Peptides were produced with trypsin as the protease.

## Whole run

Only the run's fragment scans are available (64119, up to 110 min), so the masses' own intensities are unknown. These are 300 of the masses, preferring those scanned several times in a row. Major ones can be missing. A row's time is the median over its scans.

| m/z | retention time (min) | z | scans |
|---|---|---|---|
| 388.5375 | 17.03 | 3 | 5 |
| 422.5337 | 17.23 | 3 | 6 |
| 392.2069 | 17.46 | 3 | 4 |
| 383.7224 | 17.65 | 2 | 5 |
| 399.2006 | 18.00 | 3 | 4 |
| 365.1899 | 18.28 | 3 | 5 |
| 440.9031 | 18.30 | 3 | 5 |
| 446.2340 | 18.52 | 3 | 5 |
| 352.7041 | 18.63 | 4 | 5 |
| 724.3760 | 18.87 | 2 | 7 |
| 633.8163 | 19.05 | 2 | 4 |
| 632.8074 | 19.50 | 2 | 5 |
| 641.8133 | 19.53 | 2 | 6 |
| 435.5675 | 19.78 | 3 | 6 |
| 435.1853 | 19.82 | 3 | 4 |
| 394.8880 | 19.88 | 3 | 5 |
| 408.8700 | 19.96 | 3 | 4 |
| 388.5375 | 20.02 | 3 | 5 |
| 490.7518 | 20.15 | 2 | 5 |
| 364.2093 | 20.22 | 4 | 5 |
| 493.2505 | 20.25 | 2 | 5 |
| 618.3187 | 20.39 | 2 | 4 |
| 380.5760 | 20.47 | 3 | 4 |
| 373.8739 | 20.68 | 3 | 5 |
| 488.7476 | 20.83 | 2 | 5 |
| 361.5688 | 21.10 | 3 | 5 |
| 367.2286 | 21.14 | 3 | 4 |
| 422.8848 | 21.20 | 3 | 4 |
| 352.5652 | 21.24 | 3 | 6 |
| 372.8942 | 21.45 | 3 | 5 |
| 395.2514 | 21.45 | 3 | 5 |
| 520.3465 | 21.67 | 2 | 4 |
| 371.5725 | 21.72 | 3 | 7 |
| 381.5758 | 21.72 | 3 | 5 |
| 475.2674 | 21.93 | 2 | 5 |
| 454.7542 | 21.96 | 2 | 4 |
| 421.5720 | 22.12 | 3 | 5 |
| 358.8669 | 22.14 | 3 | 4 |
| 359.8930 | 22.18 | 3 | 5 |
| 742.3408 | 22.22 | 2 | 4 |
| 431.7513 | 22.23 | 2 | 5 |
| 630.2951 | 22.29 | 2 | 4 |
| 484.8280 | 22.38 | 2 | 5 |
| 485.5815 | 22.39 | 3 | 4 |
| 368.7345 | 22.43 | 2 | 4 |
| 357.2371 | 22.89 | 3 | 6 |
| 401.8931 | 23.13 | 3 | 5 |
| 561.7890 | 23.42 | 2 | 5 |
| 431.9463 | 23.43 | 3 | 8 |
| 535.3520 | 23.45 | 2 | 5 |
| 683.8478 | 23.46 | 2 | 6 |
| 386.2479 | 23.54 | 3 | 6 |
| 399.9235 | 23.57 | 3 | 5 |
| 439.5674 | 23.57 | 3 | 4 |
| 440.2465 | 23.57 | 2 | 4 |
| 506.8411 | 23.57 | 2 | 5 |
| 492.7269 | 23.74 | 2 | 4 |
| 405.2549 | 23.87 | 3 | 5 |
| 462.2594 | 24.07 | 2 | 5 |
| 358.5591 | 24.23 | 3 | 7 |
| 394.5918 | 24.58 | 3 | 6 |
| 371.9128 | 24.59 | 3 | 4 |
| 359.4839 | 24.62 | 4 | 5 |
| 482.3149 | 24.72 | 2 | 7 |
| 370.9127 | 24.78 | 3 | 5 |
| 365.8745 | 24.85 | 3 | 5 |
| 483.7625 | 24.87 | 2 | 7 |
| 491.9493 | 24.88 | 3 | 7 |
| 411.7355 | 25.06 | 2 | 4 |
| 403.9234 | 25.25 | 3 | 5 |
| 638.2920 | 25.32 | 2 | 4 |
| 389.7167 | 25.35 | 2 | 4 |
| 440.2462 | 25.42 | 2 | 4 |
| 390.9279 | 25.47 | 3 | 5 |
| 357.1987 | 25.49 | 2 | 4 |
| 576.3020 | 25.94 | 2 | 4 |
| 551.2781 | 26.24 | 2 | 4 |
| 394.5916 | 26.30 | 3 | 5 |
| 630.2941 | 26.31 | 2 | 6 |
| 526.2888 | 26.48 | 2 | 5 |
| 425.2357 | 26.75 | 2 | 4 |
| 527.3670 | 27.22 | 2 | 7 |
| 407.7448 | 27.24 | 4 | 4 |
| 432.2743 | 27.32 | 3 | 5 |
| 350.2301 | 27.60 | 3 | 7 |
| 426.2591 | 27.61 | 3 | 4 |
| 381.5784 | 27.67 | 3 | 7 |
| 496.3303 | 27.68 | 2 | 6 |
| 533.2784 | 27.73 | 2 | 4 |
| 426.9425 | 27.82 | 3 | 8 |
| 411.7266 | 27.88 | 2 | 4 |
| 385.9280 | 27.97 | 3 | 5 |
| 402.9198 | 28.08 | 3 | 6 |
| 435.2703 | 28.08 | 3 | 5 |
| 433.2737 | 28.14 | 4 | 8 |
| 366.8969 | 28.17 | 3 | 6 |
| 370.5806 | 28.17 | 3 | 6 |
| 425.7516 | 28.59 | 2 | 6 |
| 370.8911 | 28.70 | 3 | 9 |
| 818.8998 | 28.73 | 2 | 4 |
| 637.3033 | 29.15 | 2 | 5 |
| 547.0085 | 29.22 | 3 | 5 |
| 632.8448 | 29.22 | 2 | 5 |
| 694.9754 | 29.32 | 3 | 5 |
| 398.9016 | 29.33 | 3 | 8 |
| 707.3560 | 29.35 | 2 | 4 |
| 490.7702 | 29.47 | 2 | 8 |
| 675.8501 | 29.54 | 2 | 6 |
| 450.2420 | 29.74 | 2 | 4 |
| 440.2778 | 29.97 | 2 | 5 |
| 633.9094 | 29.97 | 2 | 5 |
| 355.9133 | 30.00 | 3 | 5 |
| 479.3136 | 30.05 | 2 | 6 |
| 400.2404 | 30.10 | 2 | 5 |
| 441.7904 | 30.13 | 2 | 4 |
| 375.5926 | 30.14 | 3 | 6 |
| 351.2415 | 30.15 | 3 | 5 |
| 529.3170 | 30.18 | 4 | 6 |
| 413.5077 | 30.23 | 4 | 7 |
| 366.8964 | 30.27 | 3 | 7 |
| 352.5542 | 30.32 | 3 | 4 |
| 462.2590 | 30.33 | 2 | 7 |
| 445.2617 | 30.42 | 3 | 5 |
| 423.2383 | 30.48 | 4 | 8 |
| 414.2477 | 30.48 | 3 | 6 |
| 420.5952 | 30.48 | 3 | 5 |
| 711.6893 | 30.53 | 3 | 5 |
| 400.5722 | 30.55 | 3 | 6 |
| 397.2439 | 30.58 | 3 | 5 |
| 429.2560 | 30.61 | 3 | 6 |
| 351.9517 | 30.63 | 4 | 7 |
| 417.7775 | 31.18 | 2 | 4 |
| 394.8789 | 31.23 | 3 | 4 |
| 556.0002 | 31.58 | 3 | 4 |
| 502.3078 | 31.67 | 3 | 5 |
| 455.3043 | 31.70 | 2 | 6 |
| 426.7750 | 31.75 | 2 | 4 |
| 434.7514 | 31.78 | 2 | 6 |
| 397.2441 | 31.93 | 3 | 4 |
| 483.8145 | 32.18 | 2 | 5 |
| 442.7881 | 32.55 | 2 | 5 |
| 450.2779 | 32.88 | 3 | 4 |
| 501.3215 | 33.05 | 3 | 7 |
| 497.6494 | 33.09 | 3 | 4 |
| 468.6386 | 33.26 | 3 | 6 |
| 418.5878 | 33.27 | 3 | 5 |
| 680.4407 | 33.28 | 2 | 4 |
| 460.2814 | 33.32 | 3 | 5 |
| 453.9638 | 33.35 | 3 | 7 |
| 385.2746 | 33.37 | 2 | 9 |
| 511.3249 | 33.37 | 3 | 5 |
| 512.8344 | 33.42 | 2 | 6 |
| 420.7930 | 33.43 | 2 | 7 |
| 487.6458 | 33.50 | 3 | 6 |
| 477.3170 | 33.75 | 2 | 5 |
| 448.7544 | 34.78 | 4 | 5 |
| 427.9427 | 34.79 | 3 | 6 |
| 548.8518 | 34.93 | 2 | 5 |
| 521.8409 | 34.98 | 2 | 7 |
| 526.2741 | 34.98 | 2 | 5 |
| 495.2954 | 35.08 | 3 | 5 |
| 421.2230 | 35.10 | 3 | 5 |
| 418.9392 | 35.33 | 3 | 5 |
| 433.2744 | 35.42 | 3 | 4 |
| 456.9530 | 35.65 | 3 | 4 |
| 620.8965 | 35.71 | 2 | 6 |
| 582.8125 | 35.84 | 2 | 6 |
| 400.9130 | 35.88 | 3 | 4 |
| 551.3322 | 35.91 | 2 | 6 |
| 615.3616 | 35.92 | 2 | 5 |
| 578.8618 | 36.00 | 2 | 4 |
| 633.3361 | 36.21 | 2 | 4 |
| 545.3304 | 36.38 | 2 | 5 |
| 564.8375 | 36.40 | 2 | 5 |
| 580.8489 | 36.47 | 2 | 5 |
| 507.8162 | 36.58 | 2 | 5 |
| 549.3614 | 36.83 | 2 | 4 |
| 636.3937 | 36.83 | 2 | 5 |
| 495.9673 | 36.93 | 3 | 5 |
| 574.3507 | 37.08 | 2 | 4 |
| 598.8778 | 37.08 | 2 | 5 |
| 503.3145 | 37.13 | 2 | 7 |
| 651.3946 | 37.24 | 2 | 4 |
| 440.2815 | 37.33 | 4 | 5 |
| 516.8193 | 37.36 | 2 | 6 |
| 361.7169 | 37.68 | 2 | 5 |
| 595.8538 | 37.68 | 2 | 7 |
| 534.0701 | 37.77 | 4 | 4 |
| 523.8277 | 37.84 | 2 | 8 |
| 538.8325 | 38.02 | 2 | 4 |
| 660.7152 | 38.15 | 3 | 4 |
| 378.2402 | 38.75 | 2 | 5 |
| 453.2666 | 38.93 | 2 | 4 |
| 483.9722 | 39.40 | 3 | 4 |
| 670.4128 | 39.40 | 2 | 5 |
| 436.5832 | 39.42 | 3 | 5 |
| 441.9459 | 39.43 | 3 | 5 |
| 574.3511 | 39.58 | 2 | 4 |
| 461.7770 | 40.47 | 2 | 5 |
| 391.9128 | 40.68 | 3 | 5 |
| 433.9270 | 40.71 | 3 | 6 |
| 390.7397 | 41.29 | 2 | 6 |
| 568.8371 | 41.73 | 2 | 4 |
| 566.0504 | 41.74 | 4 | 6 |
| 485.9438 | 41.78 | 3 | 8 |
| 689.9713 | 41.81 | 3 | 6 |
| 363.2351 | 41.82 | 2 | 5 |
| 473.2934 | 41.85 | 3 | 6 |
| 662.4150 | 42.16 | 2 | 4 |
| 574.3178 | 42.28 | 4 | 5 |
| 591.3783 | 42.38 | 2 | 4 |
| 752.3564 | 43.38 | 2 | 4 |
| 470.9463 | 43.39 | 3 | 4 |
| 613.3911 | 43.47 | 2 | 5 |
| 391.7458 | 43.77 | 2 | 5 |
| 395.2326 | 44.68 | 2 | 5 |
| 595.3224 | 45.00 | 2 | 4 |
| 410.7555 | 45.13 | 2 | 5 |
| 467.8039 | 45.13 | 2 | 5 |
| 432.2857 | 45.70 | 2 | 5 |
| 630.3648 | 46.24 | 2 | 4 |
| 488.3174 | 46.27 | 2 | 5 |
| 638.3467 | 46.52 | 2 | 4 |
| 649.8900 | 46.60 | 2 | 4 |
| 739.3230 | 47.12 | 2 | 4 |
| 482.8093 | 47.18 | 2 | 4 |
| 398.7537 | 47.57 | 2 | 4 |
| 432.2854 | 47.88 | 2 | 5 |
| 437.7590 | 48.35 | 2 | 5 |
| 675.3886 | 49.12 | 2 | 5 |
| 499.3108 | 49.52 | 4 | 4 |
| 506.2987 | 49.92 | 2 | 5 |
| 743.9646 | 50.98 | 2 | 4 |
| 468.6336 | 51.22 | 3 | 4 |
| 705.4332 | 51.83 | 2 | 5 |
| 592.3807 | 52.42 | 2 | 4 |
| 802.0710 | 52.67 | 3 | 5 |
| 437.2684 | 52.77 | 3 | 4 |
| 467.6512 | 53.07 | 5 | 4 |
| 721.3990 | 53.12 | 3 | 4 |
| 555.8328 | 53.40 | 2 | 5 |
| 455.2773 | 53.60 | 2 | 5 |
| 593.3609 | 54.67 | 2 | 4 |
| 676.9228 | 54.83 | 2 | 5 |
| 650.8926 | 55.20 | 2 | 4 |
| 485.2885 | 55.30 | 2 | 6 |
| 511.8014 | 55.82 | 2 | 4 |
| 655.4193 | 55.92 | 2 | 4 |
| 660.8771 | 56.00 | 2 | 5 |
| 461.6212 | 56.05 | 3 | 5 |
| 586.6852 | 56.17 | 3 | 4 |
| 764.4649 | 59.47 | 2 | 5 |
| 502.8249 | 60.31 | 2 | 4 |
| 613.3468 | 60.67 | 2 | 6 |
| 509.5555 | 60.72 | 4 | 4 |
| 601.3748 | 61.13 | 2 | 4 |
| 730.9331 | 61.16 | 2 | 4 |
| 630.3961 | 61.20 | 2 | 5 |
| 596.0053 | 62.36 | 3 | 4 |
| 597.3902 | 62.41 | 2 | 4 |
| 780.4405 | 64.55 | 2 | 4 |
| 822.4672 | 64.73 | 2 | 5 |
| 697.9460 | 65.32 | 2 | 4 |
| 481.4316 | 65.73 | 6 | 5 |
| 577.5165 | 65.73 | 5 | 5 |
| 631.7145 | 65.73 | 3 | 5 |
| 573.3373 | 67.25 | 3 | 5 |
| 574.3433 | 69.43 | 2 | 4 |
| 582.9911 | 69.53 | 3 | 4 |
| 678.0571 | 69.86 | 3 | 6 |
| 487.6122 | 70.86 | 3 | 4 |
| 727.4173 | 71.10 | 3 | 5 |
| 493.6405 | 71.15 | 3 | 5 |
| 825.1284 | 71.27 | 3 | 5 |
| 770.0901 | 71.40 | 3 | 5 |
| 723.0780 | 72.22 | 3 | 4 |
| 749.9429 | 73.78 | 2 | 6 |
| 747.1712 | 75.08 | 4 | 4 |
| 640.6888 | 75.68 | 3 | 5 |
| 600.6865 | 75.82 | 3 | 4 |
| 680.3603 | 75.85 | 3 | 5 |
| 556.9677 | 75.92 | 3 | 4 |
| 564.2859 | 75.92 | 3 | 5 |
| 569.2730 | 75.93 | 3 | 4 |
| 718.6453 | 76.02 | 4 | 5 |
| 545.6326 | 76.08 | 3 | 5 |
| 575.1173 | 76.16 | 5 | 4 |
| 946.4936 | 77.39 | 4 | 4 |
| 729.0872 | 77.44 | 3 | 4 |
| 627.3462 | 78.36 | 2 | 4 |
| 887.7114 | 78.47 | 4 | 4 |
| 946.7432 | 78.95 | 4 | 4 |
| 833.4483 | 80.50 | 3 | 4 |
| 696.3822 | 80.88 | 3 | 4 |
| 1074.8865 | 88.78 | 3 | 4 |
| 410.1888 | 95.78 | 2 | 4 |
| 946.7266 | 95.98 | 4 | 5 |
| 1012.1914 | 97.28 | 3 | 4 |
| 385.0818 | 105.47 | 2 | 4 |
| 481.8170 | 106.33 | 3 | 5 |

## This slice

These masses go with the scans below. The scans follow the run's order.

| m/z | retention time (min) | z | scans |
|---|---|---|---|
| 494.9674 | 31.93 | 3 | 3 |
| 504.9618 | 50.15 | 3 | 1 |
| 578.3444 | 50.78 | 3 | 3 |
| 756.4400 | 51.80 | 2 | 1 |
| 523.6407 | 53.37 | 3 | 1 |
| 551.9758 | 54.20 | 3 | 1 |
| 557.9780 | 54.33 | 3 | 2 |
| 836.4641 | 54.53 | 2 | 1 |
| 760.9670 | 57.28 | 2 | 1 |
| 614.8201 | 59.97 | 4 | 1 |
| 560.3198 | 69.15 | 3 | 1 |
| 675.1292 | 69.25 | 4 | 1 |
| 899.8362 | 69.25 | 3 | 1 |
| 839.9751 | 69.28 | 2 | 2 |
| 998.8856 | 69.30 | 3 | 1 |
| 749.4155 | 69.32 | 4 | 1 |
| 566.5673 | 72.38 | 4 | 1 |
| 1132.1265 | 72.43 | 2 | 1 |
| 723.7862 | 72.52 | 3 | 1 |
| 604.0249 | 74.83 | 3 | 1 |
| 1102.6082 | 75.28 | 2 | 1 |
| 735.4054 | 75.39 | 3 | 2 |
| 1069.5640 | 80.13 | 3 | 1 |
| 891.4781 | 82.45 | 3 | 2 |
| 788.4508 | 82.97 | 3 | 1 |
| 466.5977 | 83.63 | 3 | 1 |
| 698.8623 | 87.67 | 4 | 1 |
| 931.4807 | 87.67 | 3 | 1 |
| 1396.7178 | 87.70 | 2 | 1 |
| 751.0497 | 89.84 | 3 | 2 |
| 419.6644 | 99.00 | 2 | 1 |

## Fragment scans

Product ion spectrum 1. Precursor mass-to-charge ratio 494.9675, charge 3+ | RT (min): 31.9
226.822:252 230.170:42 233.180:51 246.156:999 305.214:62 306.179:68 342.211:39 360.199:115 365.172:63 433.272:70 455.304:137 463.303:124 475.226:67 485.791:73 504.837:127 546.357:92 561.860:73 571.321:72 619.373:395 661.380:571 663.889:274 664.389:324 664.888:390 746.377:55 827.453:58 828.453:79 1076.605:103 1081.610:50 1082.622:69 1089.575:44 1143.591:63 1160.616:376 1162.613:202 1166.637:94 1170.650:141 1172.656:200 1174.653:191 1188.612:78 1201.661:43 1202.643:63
Fragment assignments:
m/z 246.156: y(2)
m/z 619.373: b(6)^2
m/z 455.304: b(3)^2
m/z 504.837: b(4)^2
m/z 561.860: b(5)^2
m/z 475.226: y(4)
m/z 305.214: cleaved tag
m/z 746.377: y(7)
Best match: [TMTpro]-K[TMTpro]TAVNN[Deamidated]AR
Probability correct: 0.98
Other candidates: none in contention

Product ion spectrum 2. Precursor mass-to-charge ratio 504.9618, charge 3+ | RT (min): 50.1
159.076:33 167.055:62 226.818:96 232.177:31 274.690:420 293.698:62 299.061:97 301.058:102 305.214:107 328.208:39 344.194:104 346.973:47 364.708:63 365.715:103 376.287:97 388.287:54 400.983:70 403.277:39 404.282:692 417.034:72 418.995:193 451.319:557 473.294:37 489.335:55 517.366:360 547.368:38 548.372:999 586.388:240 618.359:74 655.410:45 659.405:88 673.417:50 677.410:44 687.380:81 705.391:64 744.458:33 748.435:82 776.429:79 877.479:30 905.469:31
Fragment assignments:
m/z 548.372: y(2)
m/z 404.282: b(1)
m/z 451.319: y(1)
m/z 274.690: y(2)^2
m/z 517.366: b(2)
m/z 305.214: cleaved tag
m/z 376.287: a(1)
m/z 659.405: y(3)-H2O
m/z 159.076: int(SA)
Best match: [TMTpro]-VIC[Carbamidomethyl]SAEPK[TMTpro] isolated at M+1
Probability correct: 0.95
Other candidates: none in contention

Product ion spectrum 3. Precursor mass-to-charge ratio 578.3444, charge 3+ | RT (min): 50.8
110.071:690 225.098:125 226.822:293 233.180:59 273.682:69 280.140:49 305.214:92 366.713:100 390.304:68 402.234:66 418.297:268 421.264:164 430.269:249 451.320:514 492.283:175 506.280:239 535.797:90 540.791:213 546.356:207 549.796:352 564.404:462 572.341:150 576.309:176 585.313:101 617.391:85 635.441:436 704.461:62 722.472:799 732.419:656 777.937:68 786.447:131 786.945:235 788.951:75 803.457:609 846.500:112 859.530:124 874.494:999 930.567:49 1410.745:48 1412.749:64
Fragment assignments:
m/z 874.494: b(6)
m/z 722.472: y(4)
m/z 110.071: Imm-H
m/z 732.419: b(4)
m/z 803.457: b(5)
m/z 451.320: y(1)
m/z 564.404: y(2)
m/z 635.441: y(3)
m/z 549.796: b(8)^2
m/z 418.297: b(1)
m/z 430.269: y(5)^2
m/z 506.280: b(7)^2
m/z 540.791: b(8)-H2O^2
m/z 546.356: b(2)
m/z 576.309: b(9)-H2O^2
m/z 421.264: y(5)-H2O^2
m/z 572.341: precursor-H2O^3
m/z 225.098: int(HS)
m/z 859.530: y(5)
m/z 846.500: a(6)
m/z 585.313: b(9)^2
m/z 305.214: cleaved tag
m/z 617.391: b(3)
m/z 390.304: a(1)
m/z 704.461: y(4)-H2O
m/z 930.567: y(6)
m/z 280.140: int(AAH)
Best match: [TMTpro]-LQADAAHSALK[TMTpro]
Probability correct: 0.99
Other candidates: none in contention

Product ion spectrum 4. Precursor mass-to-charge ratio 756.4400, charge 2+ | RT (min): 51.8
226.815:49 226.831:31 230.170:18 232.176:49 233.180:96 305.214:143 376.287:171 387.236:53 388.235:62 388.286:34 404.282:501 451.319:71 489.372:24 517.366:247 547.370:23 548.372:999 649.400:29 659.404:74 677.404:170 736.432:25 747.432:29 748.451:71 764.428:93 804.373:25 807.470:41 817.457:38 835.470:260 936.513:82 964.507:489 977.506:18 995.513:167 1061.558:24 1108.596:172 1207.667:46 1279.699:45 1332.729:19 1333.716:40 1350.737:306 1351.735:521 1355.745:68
Fragment assignments:
m/z 548.372: y(2)
m/z 404.282: b(1)
m/z 964.507: b(6)
m/z 835.470: b(5)
m/z 517.366: b(2)
m/z 1108.596: y(7)
m/z 376.287: a(1)
m/z 995.513: y(6)
m/z 305.214: cleaved tag
m/z 764.428: b(4)
m/z 936.513: a(6)
m/z 659.404: y(3)-H2O
m/z 748.451: y(4)
m/z 451.319: y(1)
m/z 807.470: a(5)
m/z 817.457: b(5)-H2O
m/z 649.400: a(3)
m/z 747.432: precursor-H2O^2
m/z 736.432: a(4)
m/z 1061.558: b(7)
m/z 489.372: a(2)
m/z 977.506: y(6)-H2O
Best match: [TMTpro]-VIC[Carbamidomethyl]SAEPK[TMTpro]
Probability correct: 0.99
Other candidates: none in contention

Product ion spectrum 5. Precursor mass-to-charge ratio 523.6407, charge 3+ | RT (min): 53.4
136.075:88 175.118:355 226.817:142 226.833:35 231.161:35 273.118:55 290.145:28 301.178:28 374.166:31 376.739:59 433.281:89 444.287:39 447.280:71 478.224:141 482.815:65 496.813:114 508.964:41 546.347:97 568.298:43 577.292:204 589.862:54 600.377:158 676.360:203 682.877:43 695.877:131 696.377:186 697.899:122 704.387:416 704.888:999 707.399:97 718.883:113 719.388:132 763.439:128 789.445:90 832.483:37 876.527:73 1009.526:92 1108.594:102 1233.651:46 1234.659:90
Fragment assignments:
m/z 175.118: y(1)
m/z 577.292: y(5)
m/z 676.360: y(6)
m/z 600.377: b(3)-NH3
m/z 478.224: y(4)
m/z 763.439: b(4)-NH3
m/z 697.899: b(10)^2
m/z 496.813: b(6)^2
m/z 1108.594: y(10)
m/z 546.347: b(7)^2
m/z 1009.526: y(9)
m/z 789.445: y(7)
m/z 136.075: Imm-Y
m/z 876.527: b(5)-NH3
m/z 447.280: b(5)^2
m/z 273.118: y(2)-NH3
m/z 589.862: b(8)^2
m/z 231.161: b(1)^2
m/z 374.166: y(3)-NH3
m/z 290.145: y(2)
Best match: [TMTpro]-RVGYLVVSTDR
Probability correct: 0.99
Other candidates: none in contention

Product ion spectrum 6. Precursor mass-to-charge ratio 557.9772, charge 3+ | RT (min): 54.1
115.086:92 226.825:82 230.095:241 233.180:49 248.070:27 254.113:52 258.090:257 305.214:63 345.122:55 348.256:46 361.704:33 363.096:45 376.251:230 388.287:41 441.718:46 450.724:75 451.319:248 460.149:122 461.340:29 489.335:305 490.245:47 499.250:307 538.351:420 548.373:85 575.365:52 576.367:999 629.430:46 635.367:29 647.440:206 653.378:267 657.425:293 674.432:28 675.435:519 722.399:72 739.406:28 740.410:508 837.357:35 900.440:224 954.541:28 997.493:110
Fragment assignments:
m/z 576.367: b(3)
m/z 675.435: b(4)
m/z 740.410: y(4)
m/z 538.351: y(2)
m/z 499.250: y(6)^2
m/z 489.335: b(2)
m/z 657.425: b(4)-H2O
m/z 653.378: y(3)
m/z 258.090: int(PC[Carbamidomethyl])
m/z 451.319: y(1)
m/z 230.095: int(PC[Carbamidomethyl]-CO)
m/z 376.251: b(1)
m/z 900.440: y(5)
m/z 647.440: a(4)
m/z 460.149: int(PC[Carbamidomethyl]SD)
m/z 997.493: y(6)
m/z 548.373: a(3)
m/z 450.724: y(5)^2
m/z 722.399: y(4)-H2O
m/z 305.214: cleaved tag
m/z 345.122: int(PC[Carbamidomethyl]S)
m/z 490.245: y(6)-H2O^2
m/z 441.718: y(5)-H2O^2
m/z 348.256: a(1)
m/z 363.096: int(C[Carbamidomethyl]SD)
m/z 361.704: y(4)-H2O^2
m/z 461.340: a(2)
m/z 635.367: y(3)-H2O
m/z 248.070: int(C[Carbamidomethyl]S)
Best match: [TMTpro]-ALSVPC[Carbamidomethyl]SDSK[TMTpro]
Probability correct: 0.99
Other candidates: none in contention

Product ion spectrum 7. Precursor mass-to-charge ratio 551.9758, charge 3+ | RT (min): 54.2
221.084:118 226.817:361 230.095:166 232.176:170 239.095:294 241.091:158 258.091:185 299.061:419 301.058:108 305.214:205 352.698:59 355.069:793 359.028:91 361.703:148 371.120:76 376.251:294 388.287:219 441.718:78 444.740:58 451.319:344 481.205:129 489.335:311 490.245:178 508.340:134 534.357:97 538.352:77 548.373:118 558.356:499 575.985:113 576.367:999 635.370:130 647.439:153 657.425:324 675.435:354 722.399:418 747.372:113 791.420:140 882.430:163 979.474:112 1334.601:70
Against scan 6, this peptide measures about 18.00 Da lighter. The peaks in common include that scan's b(1), b(2), b(3), b(4), y(1) and y(2). Shifted by that mass, divided by the ion's charge: scan 6's y(3) to 635.370, y(4) to 722.399, y(5) to 882.430, y(5)^2 to 441.718, y(6) to 979.474.
Fragment assignments:
m/z 576.367: b(3)
m/z 558.356: b(3)-H2O
m/z 722.399: y(4)
m/z 675.435: b(4)
m/z 451.319: y(1)
m/z 657.425: b(4)-H2O
m/z 489.335: b(2)
m/z 376.251: b(1)
m/z 305.214: cleaved tag
m/z 258.091: int(PC[Carbamidomethyl])
m/z 490.245: y(6)^2
m/z 230.095: int(PC[Carbamidomethyl]-CO)
m/z 882.430: y(5)
m/z 647.439: a(4)
m/z 361.703: y(4)^2
m/z 635.370: y(3)
m/z 548.373: a(3)
m/z 979.474: y(6)
m/z 441.718: y(5)^2
m/z 538.352: y(2)
m/z 352.698: y(4)-H2O^2
Best match: [TMTpro]-ALSVPC[Carbamidomethyl]SD[Dehydrated]SK[TMTpro]
Probability correct: 0.80
Other candidates: [TMTpro]-ALSVPC[Carbamidomethyl]S[Dehydrated]DSK[TMTpro] (0.10); anything else (0.10)
Same sequence; the site is what is uncertain.

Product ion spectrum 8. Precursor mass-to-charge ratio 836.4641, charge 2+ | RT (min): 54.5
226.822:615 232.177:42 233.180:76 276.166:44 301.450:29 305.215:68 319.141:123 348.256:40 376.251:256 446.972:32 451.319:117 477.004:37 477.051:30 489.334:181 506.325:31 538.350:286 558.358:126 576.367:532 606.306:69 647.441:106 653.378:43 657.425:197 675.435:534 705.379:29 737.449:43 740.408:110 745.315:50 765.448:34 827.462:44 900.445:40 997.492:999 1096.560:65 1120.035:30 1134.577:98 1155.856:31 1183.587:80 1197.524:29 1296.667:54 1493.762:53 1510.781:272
The same neutral mass as scan 6, at another charge and at about the same time. Recurring here: that scan's b(3), b(4), y(1), y(2), y(3), y(4), y(5) and y(6).
Fragment assignments:
m/z 997.492: y(6)
m/z 675.435: b(4)
m/z 576.367: b(3)
m/z 538.350: y(2)
m/z 376.251: b(1)
m/z 657.425: b(4)-H2O
m/z 489.334: b(2)
m/z 558.358: b(3)-H2O
m/z 451.319: y(1)
m/z 740.408: y(4)
m/z 647.441: a(4)
m/z 1134.577: b(8)
m/z 1183.587: y(8)
m/z 305.215: cleaved tag
m/z 1096.560: y(7)
m/z 1296.667: y(9)
m/z 827.462: precursor-H2O^2
m/z 653.378: y(3)
m/z 900.445: y(5)
m/z 348.256: a(1)
Best match: [TMTpro]-ALSVPC[Carbamidomethyl]SDSK[TMTpro]
Probability correct: 0.99
Other candidates: none in contention

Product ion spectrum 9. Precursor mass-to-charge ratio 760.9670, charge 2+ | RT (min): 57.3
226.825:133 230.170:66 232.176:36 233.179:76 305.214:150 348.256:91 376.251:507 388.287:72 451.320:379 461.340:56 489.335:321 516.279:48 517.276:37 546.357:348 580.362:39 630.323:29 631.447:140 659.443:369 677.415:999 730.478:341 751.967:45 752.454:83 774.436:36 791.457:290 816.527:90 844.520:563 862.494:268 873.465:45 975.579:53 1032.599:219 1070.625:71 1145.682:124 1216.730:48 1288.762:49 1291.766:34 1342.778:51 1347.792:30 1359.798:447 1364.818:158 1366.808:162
Fragment assignments:
m/z 677.415: y(3)
m/z 844.520: b(6)
m/z 376.251: b(1)
m/z 451.320: y(1)
m/z 659.443: b(4)
m/z 546.357: b(3)
m/z 730.478: b(5)
m/z 489.335: b(2)
m/z 791.457: y(4)
m/z 862.494: y(5)
m/z 1032.599: y(7)
m/z 305.214: cleaved tag
m/z 631.447: a(4)
m/z 1145.682: y(8)
m/z 348.256: a(1)
m/z 816.527: a(6)
m/z 752.454: precursor-NH3^2
m/z 1070.625: b(8)
m/z 461.340: a(2)
m/z 975.579: y(6)
m/z 751.967: precursor-H2O^2
m/z 580.362: y(2)
m/z 774.436: y(4)-NH3
Best match: [TMTpro]-AIGIANPEK[TMTpro]
Probability correct: 0.99
Other candidates: none in contention

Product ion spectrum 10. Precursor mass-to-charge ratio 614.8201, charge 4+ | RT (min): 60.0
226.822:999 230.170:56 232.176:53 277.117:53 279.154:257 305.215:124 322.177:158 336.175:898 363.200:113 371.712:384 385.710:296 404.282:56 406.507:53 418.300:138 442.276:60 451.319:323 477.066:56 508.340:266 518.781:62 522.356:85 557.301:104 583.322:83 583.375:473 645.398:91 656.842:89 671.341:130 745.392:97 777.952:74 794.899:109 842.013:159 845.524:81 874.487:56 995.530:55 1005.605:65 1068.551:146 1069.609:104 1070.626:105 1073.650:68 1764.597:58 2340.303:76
Fragment assignments:
m/z 336.175: b(3)^2
m/z 371.712: y(4)-NH3^2
m/z 451.319: y(1)
m/z 385.710: b(4)^2
m/z 508.340: y(2)
m/z 279.154: b(2)^2
m/z 671.341: b(3)
m/z 305.215: cleaved tag
m/z 557.301: b(2)
m/z 645.398: y(3)
m/z 518.781: y(6)^2
m/z 442.276: b(1)
m/z 277.117: int(FE)
Best match: [TMTpro]-HDNVVFEFQYNNHGK[TMTpro]
Probability correct: 0.99
Other candidates: none in contention

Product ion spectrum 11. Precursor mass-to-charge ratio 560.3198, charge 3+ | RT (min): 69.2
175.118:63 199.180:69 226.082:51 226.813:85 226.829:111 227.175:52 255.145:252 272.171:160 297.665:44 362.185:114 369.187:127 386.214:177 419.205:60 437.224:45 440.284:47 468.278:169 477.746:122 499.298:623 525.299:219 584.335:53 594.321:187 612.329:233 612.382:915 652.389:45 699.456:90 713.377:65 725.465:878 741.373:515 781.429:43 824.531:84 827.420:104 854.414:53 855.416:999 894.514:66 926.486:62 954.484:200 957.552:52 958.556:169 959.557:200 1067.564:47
Fragment assignments:
m/z 855.416: b(5)
m/z 612.382: y(5)
m/z 725.465: y(6)
m/z 499.298: y(4)
m/z 741.373: b(4)
m/z 255.145: y(2)-NH3
m/z 612.329: b(3)
m/z 525.299: b(2)
m/z 954.484: b(6)
m/z 594.321: b(3)-H2O
m/z 386.214: y(3)
m/z 468.278: b(1)
m/z 272.171: y(2)
m/z 369.187: y(3)-NH3
m/z 827.420: a(5)
m/z 824.531: y(7)
m/z 199.180: int(LI-CO)
m/z 713.377: a(4)
m/z 175.118: y(1)
m/z 926.486: a(6)
m/z 584.335: a(3)
m/z 227.175: int(LI)
m/z 440.284: a(1)
m/z 1067.564: b(7)
Best match: [TMTpro]-YGSENVLILNPR
Probability correct: 0.99
Other candidates: none in contention

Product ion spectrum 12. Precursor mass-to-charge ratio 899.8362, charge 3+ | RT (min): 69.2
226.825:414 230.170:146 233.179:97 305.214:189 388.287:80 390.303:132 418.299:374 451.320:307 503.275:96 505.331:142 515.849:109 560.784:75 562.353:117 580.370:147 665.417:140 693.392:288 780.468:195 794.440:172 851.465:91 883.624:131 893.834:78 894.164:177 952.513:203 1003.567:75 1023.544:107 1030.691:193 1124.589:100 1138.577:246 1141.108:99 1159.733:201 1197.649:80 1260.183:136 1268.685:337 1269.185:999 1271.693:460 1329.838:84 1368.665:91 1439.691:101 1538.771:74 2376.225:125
Fragment assignments:
m/z 418.299: b(1)
m/z 451.320: y(1)
m/z 693.392: b(4)
m/z 1138.577: b(9)
m/z 952.513: b(7)
m/z 1159.733: y(4)
m/z 780.468: y(8)^2
m/z 1030.691: y(3)
m/z 305.214: cleaved tag
m/z 894.164: precursor-NH3^3
m/z 794.440: b(5)
m/z 580.370: y(4)^2
m/z 505.331: b(2)
m/z 665.417: y(6)^2
m/z 390.303: a(1)
m/z 883.624: y(2)
m/z 562.353: b(3)
m/z 515.849: y(3)^2
m/z 1023.544: b(8)
m/z 1439.691: b(12)
m/z 1368.665: b(11)
m/z 851.465: b(6)
m/z 1329.838: y(6)
m/z 893.834: precursor-H2O^3
m/z 1538.771: b(13)
Best match: [TMTpro]-LSGMTGTADTEAVEFK[TMTpro]K[TMTpro]
Probability correct: 0.99
Other candidates: none in contention

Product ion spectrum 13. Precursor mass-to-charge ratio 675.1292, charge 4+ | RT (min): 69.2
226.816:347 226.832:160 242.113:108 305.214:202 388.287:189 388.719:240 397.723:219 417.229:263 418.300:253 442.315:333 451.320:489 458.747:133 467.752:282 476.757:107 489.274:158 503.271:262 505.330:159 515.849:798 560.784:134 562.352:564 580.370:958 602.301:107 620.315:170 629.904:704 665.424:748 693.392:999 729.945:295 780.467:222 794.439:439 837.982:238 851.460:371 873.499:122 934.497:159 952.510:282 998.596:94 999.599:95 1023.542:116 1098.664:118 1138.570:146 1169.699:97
Same neutral mass as scan 12, in a different charge state and at about the same time. The peaks in common include scan 12's b(7), b(8), b(9), y(1), y(3)^2, y(4)^2, y(6)^2 and y(8)^2.
Fragment assignments:
m/z 693.392: b(4)
m/z 580.370: y(4)^2
m/z 515.849: y(3)^2
m/z 665.424: y(6)^2
m/z 629.904: y(5)^2
m/z 562.352: b(3)
m/z 451.320: y(1)
m/z 794.439: b(5)
m/z 851.460: b(6)
m/z 442.315: y(2)^2
m/z 729.945: y(7)^2
m/z 952.510: b(7)
m/z 418.300: b(1)
m/z 837.982: y(9)^2
m/z 780.467: y(8)^2
m/z 305.214: cleaved tag
m/z 505.330: b(2)
m/z 934.497: b(7)-H2O
m/z 1138.570: b(9)
m/z 873.499: y(10)^2
m/z 1023.542: b(8)
Best match: [TMTpro]-LSGMTGTADTEAVEFK[TMTpro]K[TMTpro]
Probability correct: 0.99
Other candidates: none in contention

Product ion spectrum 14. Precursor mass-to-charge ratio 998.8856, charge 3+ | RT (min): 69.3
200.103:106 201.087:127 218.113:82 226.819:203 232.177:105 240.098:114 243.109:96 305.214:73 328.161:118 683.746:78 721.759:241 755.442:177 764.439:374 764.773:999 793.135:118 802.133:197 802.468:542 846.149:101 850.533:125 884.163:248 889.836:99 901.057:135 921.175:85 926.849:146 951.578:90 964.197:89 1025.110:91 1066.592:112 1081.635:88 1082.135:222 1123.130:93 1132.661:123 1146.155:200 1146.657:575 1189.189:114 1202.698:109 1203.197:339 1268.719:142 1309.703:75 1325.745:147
Fragment assignments:
m/z 1082.135: b(11)^2 13C
m/z 1146.155: b(12)^2
m/z 201.087: y(2)-NH3
m/z 328.161: y(3)-H2O
m/z 1202.698: b(13)^2
m/z 200.103: y(2)-H2O
m/z 1081.635: b(11)^2
m/z 218.113: y(2)
m/z 305.214: cleaved tag
Best match: [TMTpro]-AK[TMTpro]VTEK[TMTpro]ETTFNELMNQQA
Probability correct: 0.60
Other candidates: anything else (0.40)

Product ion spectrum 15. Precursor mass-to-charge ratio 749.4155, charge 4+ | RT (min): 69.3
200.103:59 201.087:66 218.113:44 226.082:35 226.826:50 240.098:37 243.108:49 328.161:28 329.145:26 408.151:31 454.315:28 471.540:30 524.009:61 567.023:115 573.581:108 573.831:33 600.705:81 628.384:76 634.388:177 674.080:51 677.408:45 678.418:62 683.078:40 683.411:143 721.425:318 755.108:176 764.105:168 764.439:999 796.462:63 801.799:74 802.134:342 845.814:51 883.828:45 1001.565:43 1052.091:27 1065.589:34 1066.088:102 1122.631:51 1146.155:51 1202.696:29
Fragment assignments:
m/z 764.439: b(12)^3
m/z 802.134: b(13)^3
m/z 721.425: b(11)^3
m/z 634.388: b(9)^3
m/z 683.411: b(10)^3
m/z 567.023: b(7)^3
m/z 600.705: b(8)^3
m/z 201.087: y(2)-NH3
m/z 524.009: b(6)^3
m/z 200.103: y(2)-H2O
m/z 1146.155: b(12)^2
m/z 845.814: b(14)^3
m/z 243.108: int(NQ)
m/z 883.828: b(15)^3
m/z 218.113: y(2)
m/z 1202.696: b(13)^2
m/z 454.315: b(3)^2
m/z 328.161: y(3)-H2O
m/z 329.145: y(3)-NH3
Best match: [TMTpro]-AK[TMTpro]VTEK[TMTpro]ETTFNELMNQQA
Probability correct: 0.99
Other candidates: none in contention

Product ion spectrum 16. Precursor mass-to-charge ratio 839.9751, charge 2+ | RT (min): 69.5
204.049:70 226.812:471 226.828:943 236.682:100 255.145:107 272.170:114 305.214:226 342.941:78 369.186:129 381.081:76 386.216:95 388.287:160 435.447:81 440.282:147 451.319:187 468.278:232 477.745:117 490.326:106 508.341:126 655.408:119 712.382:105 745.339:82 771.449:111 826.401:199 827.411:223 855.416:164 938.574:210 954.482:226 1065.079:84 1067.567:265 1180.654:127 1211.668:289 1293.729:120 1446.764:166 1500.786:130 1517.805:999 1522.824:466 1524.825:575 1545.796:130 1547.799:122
The same neutral mass as scan 11, in a different charge state and at about the same time. Shared peaks include that scan's b(1), b(5), b(6), b(7), y(2) and y(3).
Fragment assignments:
m/z 1211.668: y(11)
m/z 1067.567: b(7)
m/z 468.278: b(1)
m/z 954.482: b(6)
m/z 305.214: cleaved tag
m/z 938.574: y(8)
m/z 855.416: b(5)
m/z 440.282: a(1)
m/z 369.186: y(3)-NH3
m/z 1180.654: b(8)
m/z 1293.729: b(9)
m/z 272.170: y(2)
m/z 255.145: y(2)-NH3
m/z 386.216: y(3)
Best match: [TMTpro]-YGSENVLILNPR
Probability correct: 0.99
Other candidates: none in contention

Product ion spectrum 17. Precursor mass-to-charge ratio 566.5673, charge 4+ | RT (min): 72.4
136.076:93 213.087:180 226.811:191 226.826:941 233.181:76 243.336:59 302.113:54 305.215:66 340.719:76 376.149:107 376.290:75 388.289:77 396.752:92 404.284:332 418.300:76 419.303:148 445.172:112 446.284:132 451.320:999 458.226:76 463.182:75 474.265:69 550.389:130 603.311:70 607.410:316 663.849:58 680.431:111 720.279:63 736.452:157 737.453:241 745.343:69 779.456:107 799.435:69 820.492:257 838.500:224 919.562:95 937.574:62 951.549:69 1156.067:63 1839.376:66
Fragment assignments:
m/z 451.320: y(1)
m/z 404.284: b(1)
m/z 607.410: y(3)
m/z 820.492: b(5)-H2O
m/z 737.453: b(4)
m/z 838.500: b(5)
m/z 213.087: int(PD)
m/z 736.452: y(4)
m/z 550.389: y(2)
m/z 680.431: b(3)
m/z 376.149: int(PDY)
m/z 919.562: b(6)-H2O
m/z 136.076: Imm-Y
m/z 376.290: a(1)
m/z 463.182: int(PDYS)
m/z 951.549: y(6)
m/z 305.215: cleaved tag
m/z 720.279: int(PDYSQE)
m/z 937.574: b(6)
m/z 663.849: y(9)^2
Best match: [TMTpro]-VYLGTVPDYSQEGVK[TMTpro]
Probability correct: 0.99
Other candidates: none in contention

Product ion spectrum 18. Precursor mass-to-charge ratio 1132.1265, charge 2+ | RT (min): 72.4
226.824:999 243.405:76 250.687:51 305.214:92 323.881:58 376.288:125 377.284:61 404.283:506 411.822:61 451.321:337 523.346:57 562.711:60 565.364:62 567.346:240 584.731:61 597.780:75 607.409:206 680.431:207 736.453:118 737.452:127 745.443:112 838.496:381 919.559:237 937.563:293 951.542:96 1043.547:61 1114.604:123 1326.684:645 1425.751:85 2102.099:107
The same neutral mass as scan 17, in a different charge state and at about the same time. Shared peaks include that scan's b(3), b(4), b(5), b(6), y(1), y(3), y(4) and y(6).
Fragment assignments:
m/z 1326.684: y(9)
m/z 404.283: b(1)
m/z 838.496: b(5)
m/z 451.321: y(1)
m/z 937.563: b(6)
m/z 567.346: b(2)
m/z 919.559: b(6)-H2O
m/z 680.431: b(3)
m/z 607.409: y(3)
m/z 737.452: b(4)
m/z 376.288: a(1)
m/z 1114.604: y(7)
m/z 736.453: y(4)
m/z 951.542: y(6)
m/z 305.214: cleaved tag
m/z 1425.751: y(10)
Best match: [TMTpro]-VYLGTVPDYSQEGVK[TMTpro]
Probability correct: 0.99
Other candidates: none in contention

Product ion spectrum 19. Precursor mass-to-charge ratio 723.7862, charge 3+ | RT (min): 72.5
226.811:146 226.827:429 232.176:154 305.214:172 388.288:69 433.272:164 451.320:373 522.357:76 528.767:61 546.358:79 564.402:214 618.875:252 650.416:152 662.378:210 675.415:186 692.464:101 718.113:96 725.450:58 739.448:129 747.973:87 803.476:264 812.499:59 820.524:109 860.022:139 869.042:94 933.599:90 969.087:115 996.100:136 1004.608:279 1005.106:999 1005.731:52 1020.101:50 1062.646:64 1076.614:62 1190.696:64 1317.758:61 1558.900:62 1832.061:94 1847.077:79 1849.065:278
Fragment assignments:
m/z 451.320: y(1)
m/z 803.476: b(8)^2
m/z 618.875: b(5)^2
m/z 564.402: y(2)
m/z 675.415: b(6)^2
m/z 305.214: cleaved tag
m/z 433.272: b(1)
m/z 860.022: b(9)^2
m/z 739.448: b(7)^2
m/z 820.524: y(4)
m/z 692.464: y(3)
m/z 718.113: precursor-NH3^3
m/z 869.042: y(9)^2
m/z 933.599: y(5)
m/z 747.973: y(7)^2
m/z 546.358: b(2)
m/z 1062.646: y(6)
m/z 812.499: y(8)^2
Best match: [TMTpro]-QLEK[TMTpro]ELQQLK[TMTpro]
Probability correct: 0.99
Other candidates: none in contention

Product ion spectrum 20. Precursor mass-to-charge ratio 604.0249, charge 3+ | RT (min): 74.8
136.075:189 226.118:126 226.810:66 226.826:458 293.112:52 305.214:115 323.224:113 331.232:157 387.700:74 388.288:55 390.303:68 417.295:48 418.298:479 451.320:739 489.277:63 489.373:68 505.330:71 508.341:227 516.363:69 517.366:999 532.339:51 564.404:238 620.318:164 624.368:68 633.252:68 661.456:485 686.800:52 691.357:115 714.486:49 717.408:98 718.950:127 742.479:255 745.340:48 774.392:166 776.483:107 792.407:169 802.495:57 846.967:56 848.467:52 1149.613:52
Fragment assignments:
m/z 517.366: b(2)
m/z 451.320: y(1)
m/z 661.456: y(3)
m/z 418.298: b(1)
m/z 742.479: b(4)
m/z 564.404: y(2)
m/z 136.075: Imm-Y
m/z 331.232: y(3)^2
m/z 226.118: int(PQ)
m/z 305.214: cleaved tag
m/z 776.483: y(4)
m/z 633.252: int(PQYED)
m/z 390.303: a(1)
m/z 489.373: a(2)
m/z 293.112: int(YE)
m/z 1149.613: b(7)
m/z 714.486: a(4)
Best match: [TMTpro]-LVPQYEDPLK[TMTpro]
Probability correct: 0.99
Other candidates: none in contention

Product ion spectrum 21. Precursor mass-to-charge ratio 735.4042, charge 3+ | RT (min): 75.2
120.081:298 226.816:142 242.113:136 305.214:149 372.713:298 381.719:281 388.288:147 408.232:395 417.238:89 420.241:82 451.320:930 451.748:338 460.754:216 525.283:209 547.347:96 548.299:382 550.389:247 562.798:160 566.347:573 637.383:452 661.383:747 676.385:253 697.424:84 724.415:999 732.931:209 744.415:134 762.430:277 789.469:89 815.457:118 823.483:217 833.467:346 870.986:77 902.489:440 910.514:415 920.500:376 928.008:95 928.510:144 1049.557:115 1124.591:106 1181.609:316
Fragment assignments:
m/z 724.415: y(4)
m/z 451.320: y(1)
m/z 661.383: b(4)
m/z 566.347: y(2)
m/z 637.383: y(3)
m/z 902.489: b(7)-H2O
m/z 910.514: y(6)
m/z 548.299: b(3)
m/z 920.500: b(7)
m/z 833.467: b(6)
m/z 1181.609: b(10)
m/z 120.081: Imm-F
m/z 762.430: b(5)
m/z 823.483: y(5)
m/z 305.214: cleaved tag
m/z 744.415: b(5)-H2O
m/z 815.457: b(6)-H2O
m/z 1049.557: b(8)-H2O
m/z 1124.591: b(9)
m/z 420.241: b(1)
Best match: [TMTpro]-DGAITASFGGISVSADK[TMTpro]
Probability correct: 0.99
Other candidates: none in contention

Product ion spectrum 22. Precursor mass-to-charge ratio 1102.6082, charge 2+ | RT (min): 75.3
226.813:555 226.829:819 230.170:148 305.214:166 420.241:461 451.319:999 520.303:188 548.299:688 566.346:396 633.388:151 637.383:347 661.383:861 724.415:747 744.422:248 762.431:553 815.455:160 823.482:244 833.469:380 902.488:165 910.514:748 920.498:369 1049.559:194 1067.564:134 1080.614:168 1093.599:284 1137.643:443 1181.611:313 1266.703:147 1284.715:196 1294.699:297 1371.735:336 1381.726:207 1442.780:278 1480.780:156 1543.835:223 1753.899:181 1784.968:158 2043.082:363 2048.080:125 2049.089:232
The same neutral mass as scan 21, in a different charge state and at about the same time. Recurring here: scan 21's b(7), b(10), y(1), y(2), y(3), y(4), y(5) and y(6).
Fragment assignments:
m/z 451.319: y(1)
m/z 661.383: b(4)
m/z 910.514: y(6)
m/z 724.415: y(4)
m/z 548.299: b(3)
m/z 762.431: b(5)
m/z 420.241: b(1)
m/z 1137.643: y(9)
m/z 566.346: y(2)
m/z 833.469: b(6)
m/z 920.498: b(7)
m/z 637.383: y(3)
m/z 1371.735: y(11)
m/z 1181.611: b(10)
m/z 1294.699: b(11)
m/z 1093.599: precursor-H2O^2
m/z 1442.780: y(12)
m/z 744.422: b(5)-H2O
m/z 823.482: y(5)
m/z 1543.835: y(13)
m/z 1381.726: b(12)
m/z 1284.715: y(10)
m/z 1049.559: b(8)-H2O
m/z 520.303: a(3)
m/z 1753.899: b(16)
m/z 1080.614: y(8)
m/z 305.214: cleaved tag
m/z 902.488: b(7)-H2O
m/z 815.455: b(6)-H2O
m/z 1784.968: y(16)
m/z 633.388: a(4)
m/z 1266.703: y(10)-H2O
m/z 1067.564: b(8)
Best match: [TMTpro]-DGAITASFGGISVSADK[TMTpro]
Probability correct: 0.99
Other candidates: none in contention

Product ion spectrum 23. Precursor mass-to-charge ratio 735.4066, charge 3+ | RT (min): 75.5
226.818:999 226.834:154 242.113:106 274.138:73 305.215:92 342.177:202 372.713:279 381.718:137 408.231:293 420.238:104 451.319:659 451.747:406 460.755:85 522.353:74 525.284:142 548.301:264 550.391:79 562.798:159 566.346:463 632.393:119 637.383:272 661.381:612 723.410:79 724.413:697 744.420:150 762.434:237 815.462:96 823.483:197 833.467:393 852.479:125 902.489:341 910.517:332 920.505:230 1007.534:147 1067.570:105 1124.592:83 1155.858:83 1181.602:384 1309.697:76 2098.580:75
Same neutral mass as scan 22, in a different charge state and at about the same time. The peaks in common include scan 22's b(8), b(10), y(1), y(2), y(3), y(4), y(5) and y(6).
Fragment assignments:
m/z 724.413: y(4)
m/z 451.319: y(1)
m/z 661.381: b(4)
m/z 566.346: y(2)
m/z 833.467: b(6)
m/z 1181.602: b(10)
m/z 902.489: b(7)-H2O
m/z 910.517: y(6)
m/z 637.383: y(3)
m/z 548.301: b(3)
m/z 762.434: b(5)
m/z 920.505: b(7)
m/z 823.483: y(5)
m/z 744.420: b(5)-H2O
m/z 1067.570: b(8)
m/z 420.238: b(1)
m/z 815.462: b(6)-H2O
m/z 305.215: cleaved tag
m/z 1124.592: b(9)
m/z 274.138: int(SVS)
Best match: [TMTpro]-DGAITASFGGISVSADK[TMTpro]
Probability correct: 0.99
Other candidates: none in contention

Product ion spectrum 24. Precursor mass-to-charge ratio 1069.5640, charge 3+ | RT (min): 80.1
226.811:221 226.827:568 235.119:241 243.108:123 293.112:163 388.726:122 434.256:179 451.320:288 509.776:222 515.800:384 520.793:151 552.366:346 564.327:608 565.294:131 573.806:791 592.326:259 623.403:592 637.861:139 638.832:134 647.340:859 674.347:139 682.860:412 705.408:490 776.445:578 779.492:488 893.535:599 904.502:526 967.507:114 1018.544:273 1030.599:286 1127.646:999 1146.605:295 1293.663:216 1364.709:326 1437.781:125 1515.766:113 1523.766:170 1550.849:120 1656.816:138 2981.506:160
Fragment assignments:
m/z 1127.646: y(8)
m/z 564.327: y(8)^2
m/z 893.535: y(6)
m/z 623.403: y(3)
m/z 776.445: b(5)
m/z 904.502: b(6)
m/z 705.408: b(4)
m/z 779.492: y(5)
m/z 515.800: y(7)^2
m/z 552.366: y(2)
m/z 1364.709: b(10)
m/z 1146.605: b(8)
m/z 451.320: y(1)
m/z 1030.599: y(7)
m/z 1018.544: b(7)
m/z 592.326: b(3)
m/z 235.119: int(PH)
m/z 1293.663: b(9)
m/z 434.256: b(1)
m/z 293.112: int(YE)
m/z 637.861: y(9)^2
m/z 1656.816: b(12)
m/z 1437.781: y(10)
m/z 243.108: int(QN)
m/z 1550.849: y(11)
Best match: [TMTpro]-EGTLAQNQFAYELYFPHNGVATK[TMTpro]
Probability correct: 0.99
Other candidates: none in contention

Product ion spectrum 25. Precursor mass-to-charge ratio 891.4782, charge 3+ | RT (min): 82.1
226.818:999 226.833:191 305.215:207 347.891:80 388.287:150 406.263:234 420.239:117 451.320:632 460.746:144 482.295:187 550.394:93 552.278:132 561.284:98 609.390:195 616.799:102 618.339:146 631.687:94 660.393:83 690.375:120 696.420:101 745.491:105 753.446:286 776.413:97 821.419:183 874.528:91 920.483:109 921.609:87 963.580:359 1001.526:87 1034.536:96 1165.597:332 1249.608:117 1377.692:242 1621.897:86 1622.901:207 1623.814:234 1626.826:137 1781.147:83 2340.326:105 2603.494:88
Fragment assignments:
m/z 451.320: y(1)
m/z 963.580: y(7)
m/z 753.446: y(5)
m/z 305.215: cleaved tag
m/z 609.390: y(3)
m/z 482.295: y(7)^2
m/z 821.419: b(5)
m/z 690.375: b(4)
m/z 1249.608: b(10)
m/z 420.239: b(1)
m/z 920.483: b(6)
m/z 696.420: y(4)
m/z 1034.536: b(7)
m/z 1621.897: y(14)-NH3
Best match: [TMTpro]-DGVNMVNSAGVFDVPIGSGTK[TMTpro]
Probability correct: 0.99
Other candidates: none in contention

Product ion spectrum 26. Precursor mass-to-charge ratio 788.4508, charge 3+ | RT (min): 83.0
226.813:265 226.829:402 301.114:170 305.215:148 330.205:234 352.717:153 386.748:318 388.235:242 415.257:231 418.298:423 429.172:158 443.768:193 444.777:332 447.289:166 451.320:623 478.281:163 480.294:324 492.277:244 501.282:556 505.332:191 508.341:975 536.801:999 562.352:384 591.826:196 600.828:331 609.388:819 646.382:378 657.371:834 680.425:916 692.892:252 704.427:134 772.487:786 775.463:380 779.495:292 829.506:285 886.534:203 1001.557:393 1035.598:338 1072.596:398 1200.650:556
Fragment assignments:
m/z 508.341: y(2)
m/z 680.425: y(4)
m/z 609.388: y(3)
m/z 772.487: b(5)
m/z 451.320: y(1)
m/z 1200.650: b(10)
m/z 418.298: b(1)
m/z 1072.596: b(9)
m/z 1001.557: b(8)
m/z 562.352: b(3)
m/z 646.382: y(10)^2
m/z 779.495: y(5)
m/z 829.506: b(6)
m/z 886.534: b(7)
m/z 505.332: b(2)
m/z 301.114: int(GGDA)
m/z 305.215: cleaved tag
Best match: [TMTpro]-LSGPLGGDAQIAAEVATGK[TMTpro]
Probability correct: 0.99
Other candidates: none in contention

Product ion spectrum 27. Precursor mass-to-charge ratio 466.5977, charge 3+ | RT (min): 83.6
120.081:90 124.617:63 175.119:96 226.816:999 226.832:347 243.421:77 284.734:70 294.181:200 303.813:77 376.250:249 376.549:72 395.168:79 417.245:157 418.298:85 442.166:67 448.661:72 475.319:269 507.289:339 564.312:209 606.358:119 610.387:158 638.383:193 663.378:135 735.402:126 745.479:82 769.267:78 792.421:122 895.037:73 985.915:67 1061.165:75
Fragment assignments:
m/z 507.289: b(2)
m/z 376.250: b(1)
m/z 564.312: y(4)
m/z 417.245: y(3)
m/z 663.378: y(5)
m/z 735.402: b(4)
m/z 792.421: y(6)
m/z 606.358: b(3)
m/z 175.119: y(1)
m/z 120.081: Imm-F
Best match: [TMTpro]-AMVEVFLER
Probability correct: 0.99
Other candidates: none in contention

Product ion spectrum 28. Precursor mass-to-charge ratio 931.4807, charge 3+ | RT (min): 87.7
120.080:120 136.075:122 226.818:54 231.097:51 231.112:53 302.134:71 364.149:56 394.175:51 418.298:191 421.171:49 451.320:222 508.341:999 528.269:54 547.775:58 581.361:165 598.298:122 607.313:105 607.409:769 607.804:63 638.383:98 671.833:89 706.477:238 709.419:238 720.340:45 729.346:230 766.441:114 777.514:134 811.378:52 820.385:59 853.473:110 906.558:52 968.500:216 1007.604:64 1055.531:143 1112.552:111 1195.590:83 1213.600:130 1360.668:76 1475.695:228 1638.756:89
Fragment assignments:
m/z 508.341: y(2)
m/z 607.409: y(3)
m/z 706.477: y(4)
m/z 709.419: b(4)
m/z 1475.695: b(12)
m/z 451.320: y(1)
m/z 968.500: b(7)
m/z 418.298: b(1)
m/z 581.361: b(2)
m/z 1055.531: b(8)
m/z 777.514: y(5)
m/z 1213.600: b(10)
m/z 136.075: Imm-Y
m/z 120.080: Imm-F
m/z 766.441: b(5)
m/z 1112.552: b(9)
m/z 853.473: b(6)
m/z 638.383: b(3)
m/z 1638.756: b(13)
m/z 1195.590: b(10)-H2O
m/z 1360.668: b(11)
m/z 302.134: int(TEA)
m/z 1007.604: y(7)
m/z 364.149: int(TFD)
m/z 906.558: y(6)
m/z 231.097: int(TE)
m/z 421.171: int(GTFD)
Best match: [TMTpro]-LYGAGSDSGTFDYFTEAVVGK[TMTpro]
Probability correct: 0.99
Other candidates: none in contention

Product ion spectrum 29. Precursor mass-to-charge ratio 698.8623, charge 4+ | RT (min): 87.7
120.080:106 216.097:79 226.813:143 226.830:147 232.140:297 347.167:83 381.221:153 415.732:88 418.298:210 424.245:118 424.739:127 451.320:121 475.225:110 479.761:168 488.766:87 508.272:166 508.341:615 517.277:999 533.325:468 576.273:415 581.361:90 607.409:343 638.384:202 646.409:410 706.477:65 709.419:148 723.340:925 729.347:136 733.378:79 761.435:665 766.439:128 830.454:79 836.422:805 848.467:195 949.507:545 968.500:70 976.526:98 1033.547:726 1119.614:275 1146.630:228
The same neutral mass as scan 28, in a different charge state and at about the same time. The peaks in common include that scan's b(3), b(4), b(5), b(7), y(1), y(2), y(3) and y(4).
Fragment assignments:
m/z 508.341: y(2)
m/z 607.409: y(3)
m/z 418.298: b(1)
m/z 638.384: b(3)
m/z 709.419: b(4)
m/z 766.439: b(5)
m/z 451.320: y(1)
m/z 120.080: Imm-F
m/z 581.361: b(2)
m/z 968.500: b(7)
m/z 706.477: y(4)
Best match: [TMTpro]-LYGAGSDSGTFDYFTEAVVGK[TMTpro]
Probability correct: 0.99
Other candidates: none in contention

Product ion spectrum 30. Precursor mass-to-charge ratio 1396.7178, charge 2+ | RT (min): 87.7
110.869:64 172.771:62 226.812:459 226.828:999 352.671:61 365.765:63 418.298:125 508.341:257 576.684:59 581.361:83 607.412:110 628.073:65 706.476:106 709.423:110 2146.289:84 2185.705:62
The same neutral mass as scan 28, at another charge and at about the same time. The peaks in common include that scan's b(1), b(2), b(4), y(2), y(3) and y(4).
Fragment assignments:
m/z 508.341: y(2)
m/z 418.298: b(1)
m/z 607.412: y(3)
m/z 709.423: b(4)
m/z 706.476: y(4)
m/z 581.361: b(2)
Best match: [TMTpro]-LYGAGSDSGTFDYFTEAVVGK[TMTpro]
Probability correct: 0.90
Other candidates: none in contention

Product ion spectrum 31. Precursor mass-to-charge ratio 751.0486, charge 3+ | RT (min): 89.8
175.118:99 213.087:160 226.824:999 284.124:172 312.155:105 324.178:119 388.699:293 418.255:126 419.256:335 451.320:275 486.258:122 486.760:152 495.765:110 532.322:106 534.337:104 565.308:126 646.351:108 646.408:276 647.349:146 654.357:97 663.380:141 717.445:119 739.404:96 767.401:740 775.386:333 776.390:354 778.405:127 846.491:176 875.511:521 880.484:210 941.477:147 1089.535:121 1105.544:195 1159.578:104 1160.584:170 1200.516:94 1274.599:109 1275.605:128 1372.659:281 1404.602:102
Fragment assignments:
m/z 767.401: b(5)
m/z 880.484: b(6)
m/z 284.124: int(PDA)
m/z 941.477: y(7)
m/z 663.380: y(5)
m/z 1275.605: y(10) 13C
m/z 778.405: y(6)
m/z 1274.599: y(10)
m/z 646.351: y(5)-NH3
m/z 534.337: y(4)
m/z 1159.578: y(9)
m/z 175.118: y(1)
m/z 739.404: a(5)
Best match: [TMTpro]-FSGGNLPDAFYDEFVIR
Probability correct: 0.99
Other candidates: none in contention

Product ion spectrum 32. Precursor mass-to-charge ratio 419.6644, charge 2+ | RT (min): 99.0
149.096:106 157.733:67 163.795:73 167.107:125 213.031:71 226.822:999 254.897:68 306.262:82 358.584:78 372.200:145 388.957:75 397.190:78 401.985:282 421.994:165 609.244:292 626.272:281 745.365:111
Fragment assignments: -
Best match: unidentified

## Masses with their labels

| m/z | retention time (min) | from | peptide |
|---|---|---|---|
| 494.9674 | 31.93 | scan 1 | [TMTpro]-K[TMTpro]TAVNN[Deamidated]AR |
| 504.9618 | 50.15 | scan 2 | [TMTpro]-VIC[Carbamidomethyl]SAEPK[TMTpro] isolated at M+1 |
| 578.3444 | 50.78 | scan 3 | [TMTpro]-LQADAAHSALK[TMTpro] |
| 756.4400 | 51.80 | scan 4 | [TMTpro]-VIC[Carbamidomethyl]SAEPK[TMTpro] |
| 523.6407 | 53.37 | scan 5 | [TMTpro]-RVGYLVVSTDR |
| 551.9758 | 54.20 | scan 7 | [TMTpro]-ALSVPC[Carbamidomethyl]SD[Dehydrated]SK[TMTpro] (site uncertain) |
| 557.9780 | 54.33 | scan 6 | [TMTpro]-ALSVPC[Carbamidomethyl]SDSK[TMTpro] |
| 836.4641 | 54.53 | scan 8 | [TMTpro]-ALSVPC[Carbamidomethyl]SDSK[TMTpro] |
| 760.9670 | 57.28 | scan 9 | [TMTpro]-AIGIANPEK[TMTpro] |
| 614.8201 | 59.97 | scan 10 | [TMTpro]-HDNVVFEFQYNNHGK[TMTpro] |
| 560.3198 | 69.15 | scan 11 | [TMTpro]-YGSENVLILNPR |
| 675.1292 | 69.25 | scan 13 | [TMTpro]-LSGMTGTADTEAVEFK[TMTpro]K[TMTpro] |
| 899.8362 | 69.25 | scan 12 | [TMTpro]-LSGMTGTADTEAVEFK[TMTpro]K[TMTpro] |
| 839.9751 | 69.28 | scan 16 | [TMTpro]-YGSENVLILNPR |
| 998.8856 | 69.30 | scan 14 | [TMTpro]-AK[TMTpro]VTEK[TMTpro]ETTFNELMNQQA (uncertain) |
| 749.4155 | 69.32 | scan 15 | [TMTpro]-AK[TMTpro]VTEK[TMTpro]ETTFNELMNQQA |
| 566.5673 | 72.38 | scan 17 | [TMTpro]-VYLGTVPDYSQEGVK[TMTpro] |
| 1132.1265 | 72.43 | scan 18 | [TMTpro]-VYLGTVPDYSQEGVK[TMTpro] |
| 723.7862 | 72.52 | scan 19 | [TMTpro]-QLEK[TMTpro]ELQQLK[TMTpro] |
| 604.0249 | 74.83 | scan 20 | [TMTpro]-LVPQYEDPLK[TMTpro] |
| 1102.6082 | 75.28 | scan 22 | [TMTpro]-DGAITASFGGISVSADK[TMTpro] |
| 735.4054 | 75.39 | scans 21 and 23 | [TMTpro]-DGAITASFGGISVSADK[TMTpro] |
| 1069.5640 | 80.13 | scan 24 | [TMTpro]-EGTLAQNQFAYELYFPHNGVATK[TMTpro] |
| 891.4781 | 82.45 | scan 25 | [TMTpro]-DGVNMVNSAGVFDVPIGSGTK[TMTpro] |
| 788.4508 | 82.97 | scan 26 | [TMTpro]-LSGPLGGDAQIAAEVATGK[TMTpro] |
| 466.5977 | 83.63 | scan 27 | [TMTpro]-AMVEVFLER |
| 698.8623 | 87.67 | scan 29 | [TMTpro]-LYGAGSDSGTFDYFTEAVVGK[TMTpro] |
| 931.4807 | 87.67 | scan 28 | [TMTpro]-LYGAGSDSGTFDYFTEAVVGK[TMTpro] |
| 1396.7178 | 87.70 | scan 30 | [TMTpro]-LYGAGSDSGTFDYFTEAVVGK[TMTpro] |
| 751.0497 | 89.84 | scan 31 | [TMTpro]-FSGGNLPDAFYDEFVIR |
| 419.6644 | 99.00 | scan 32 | unassigned |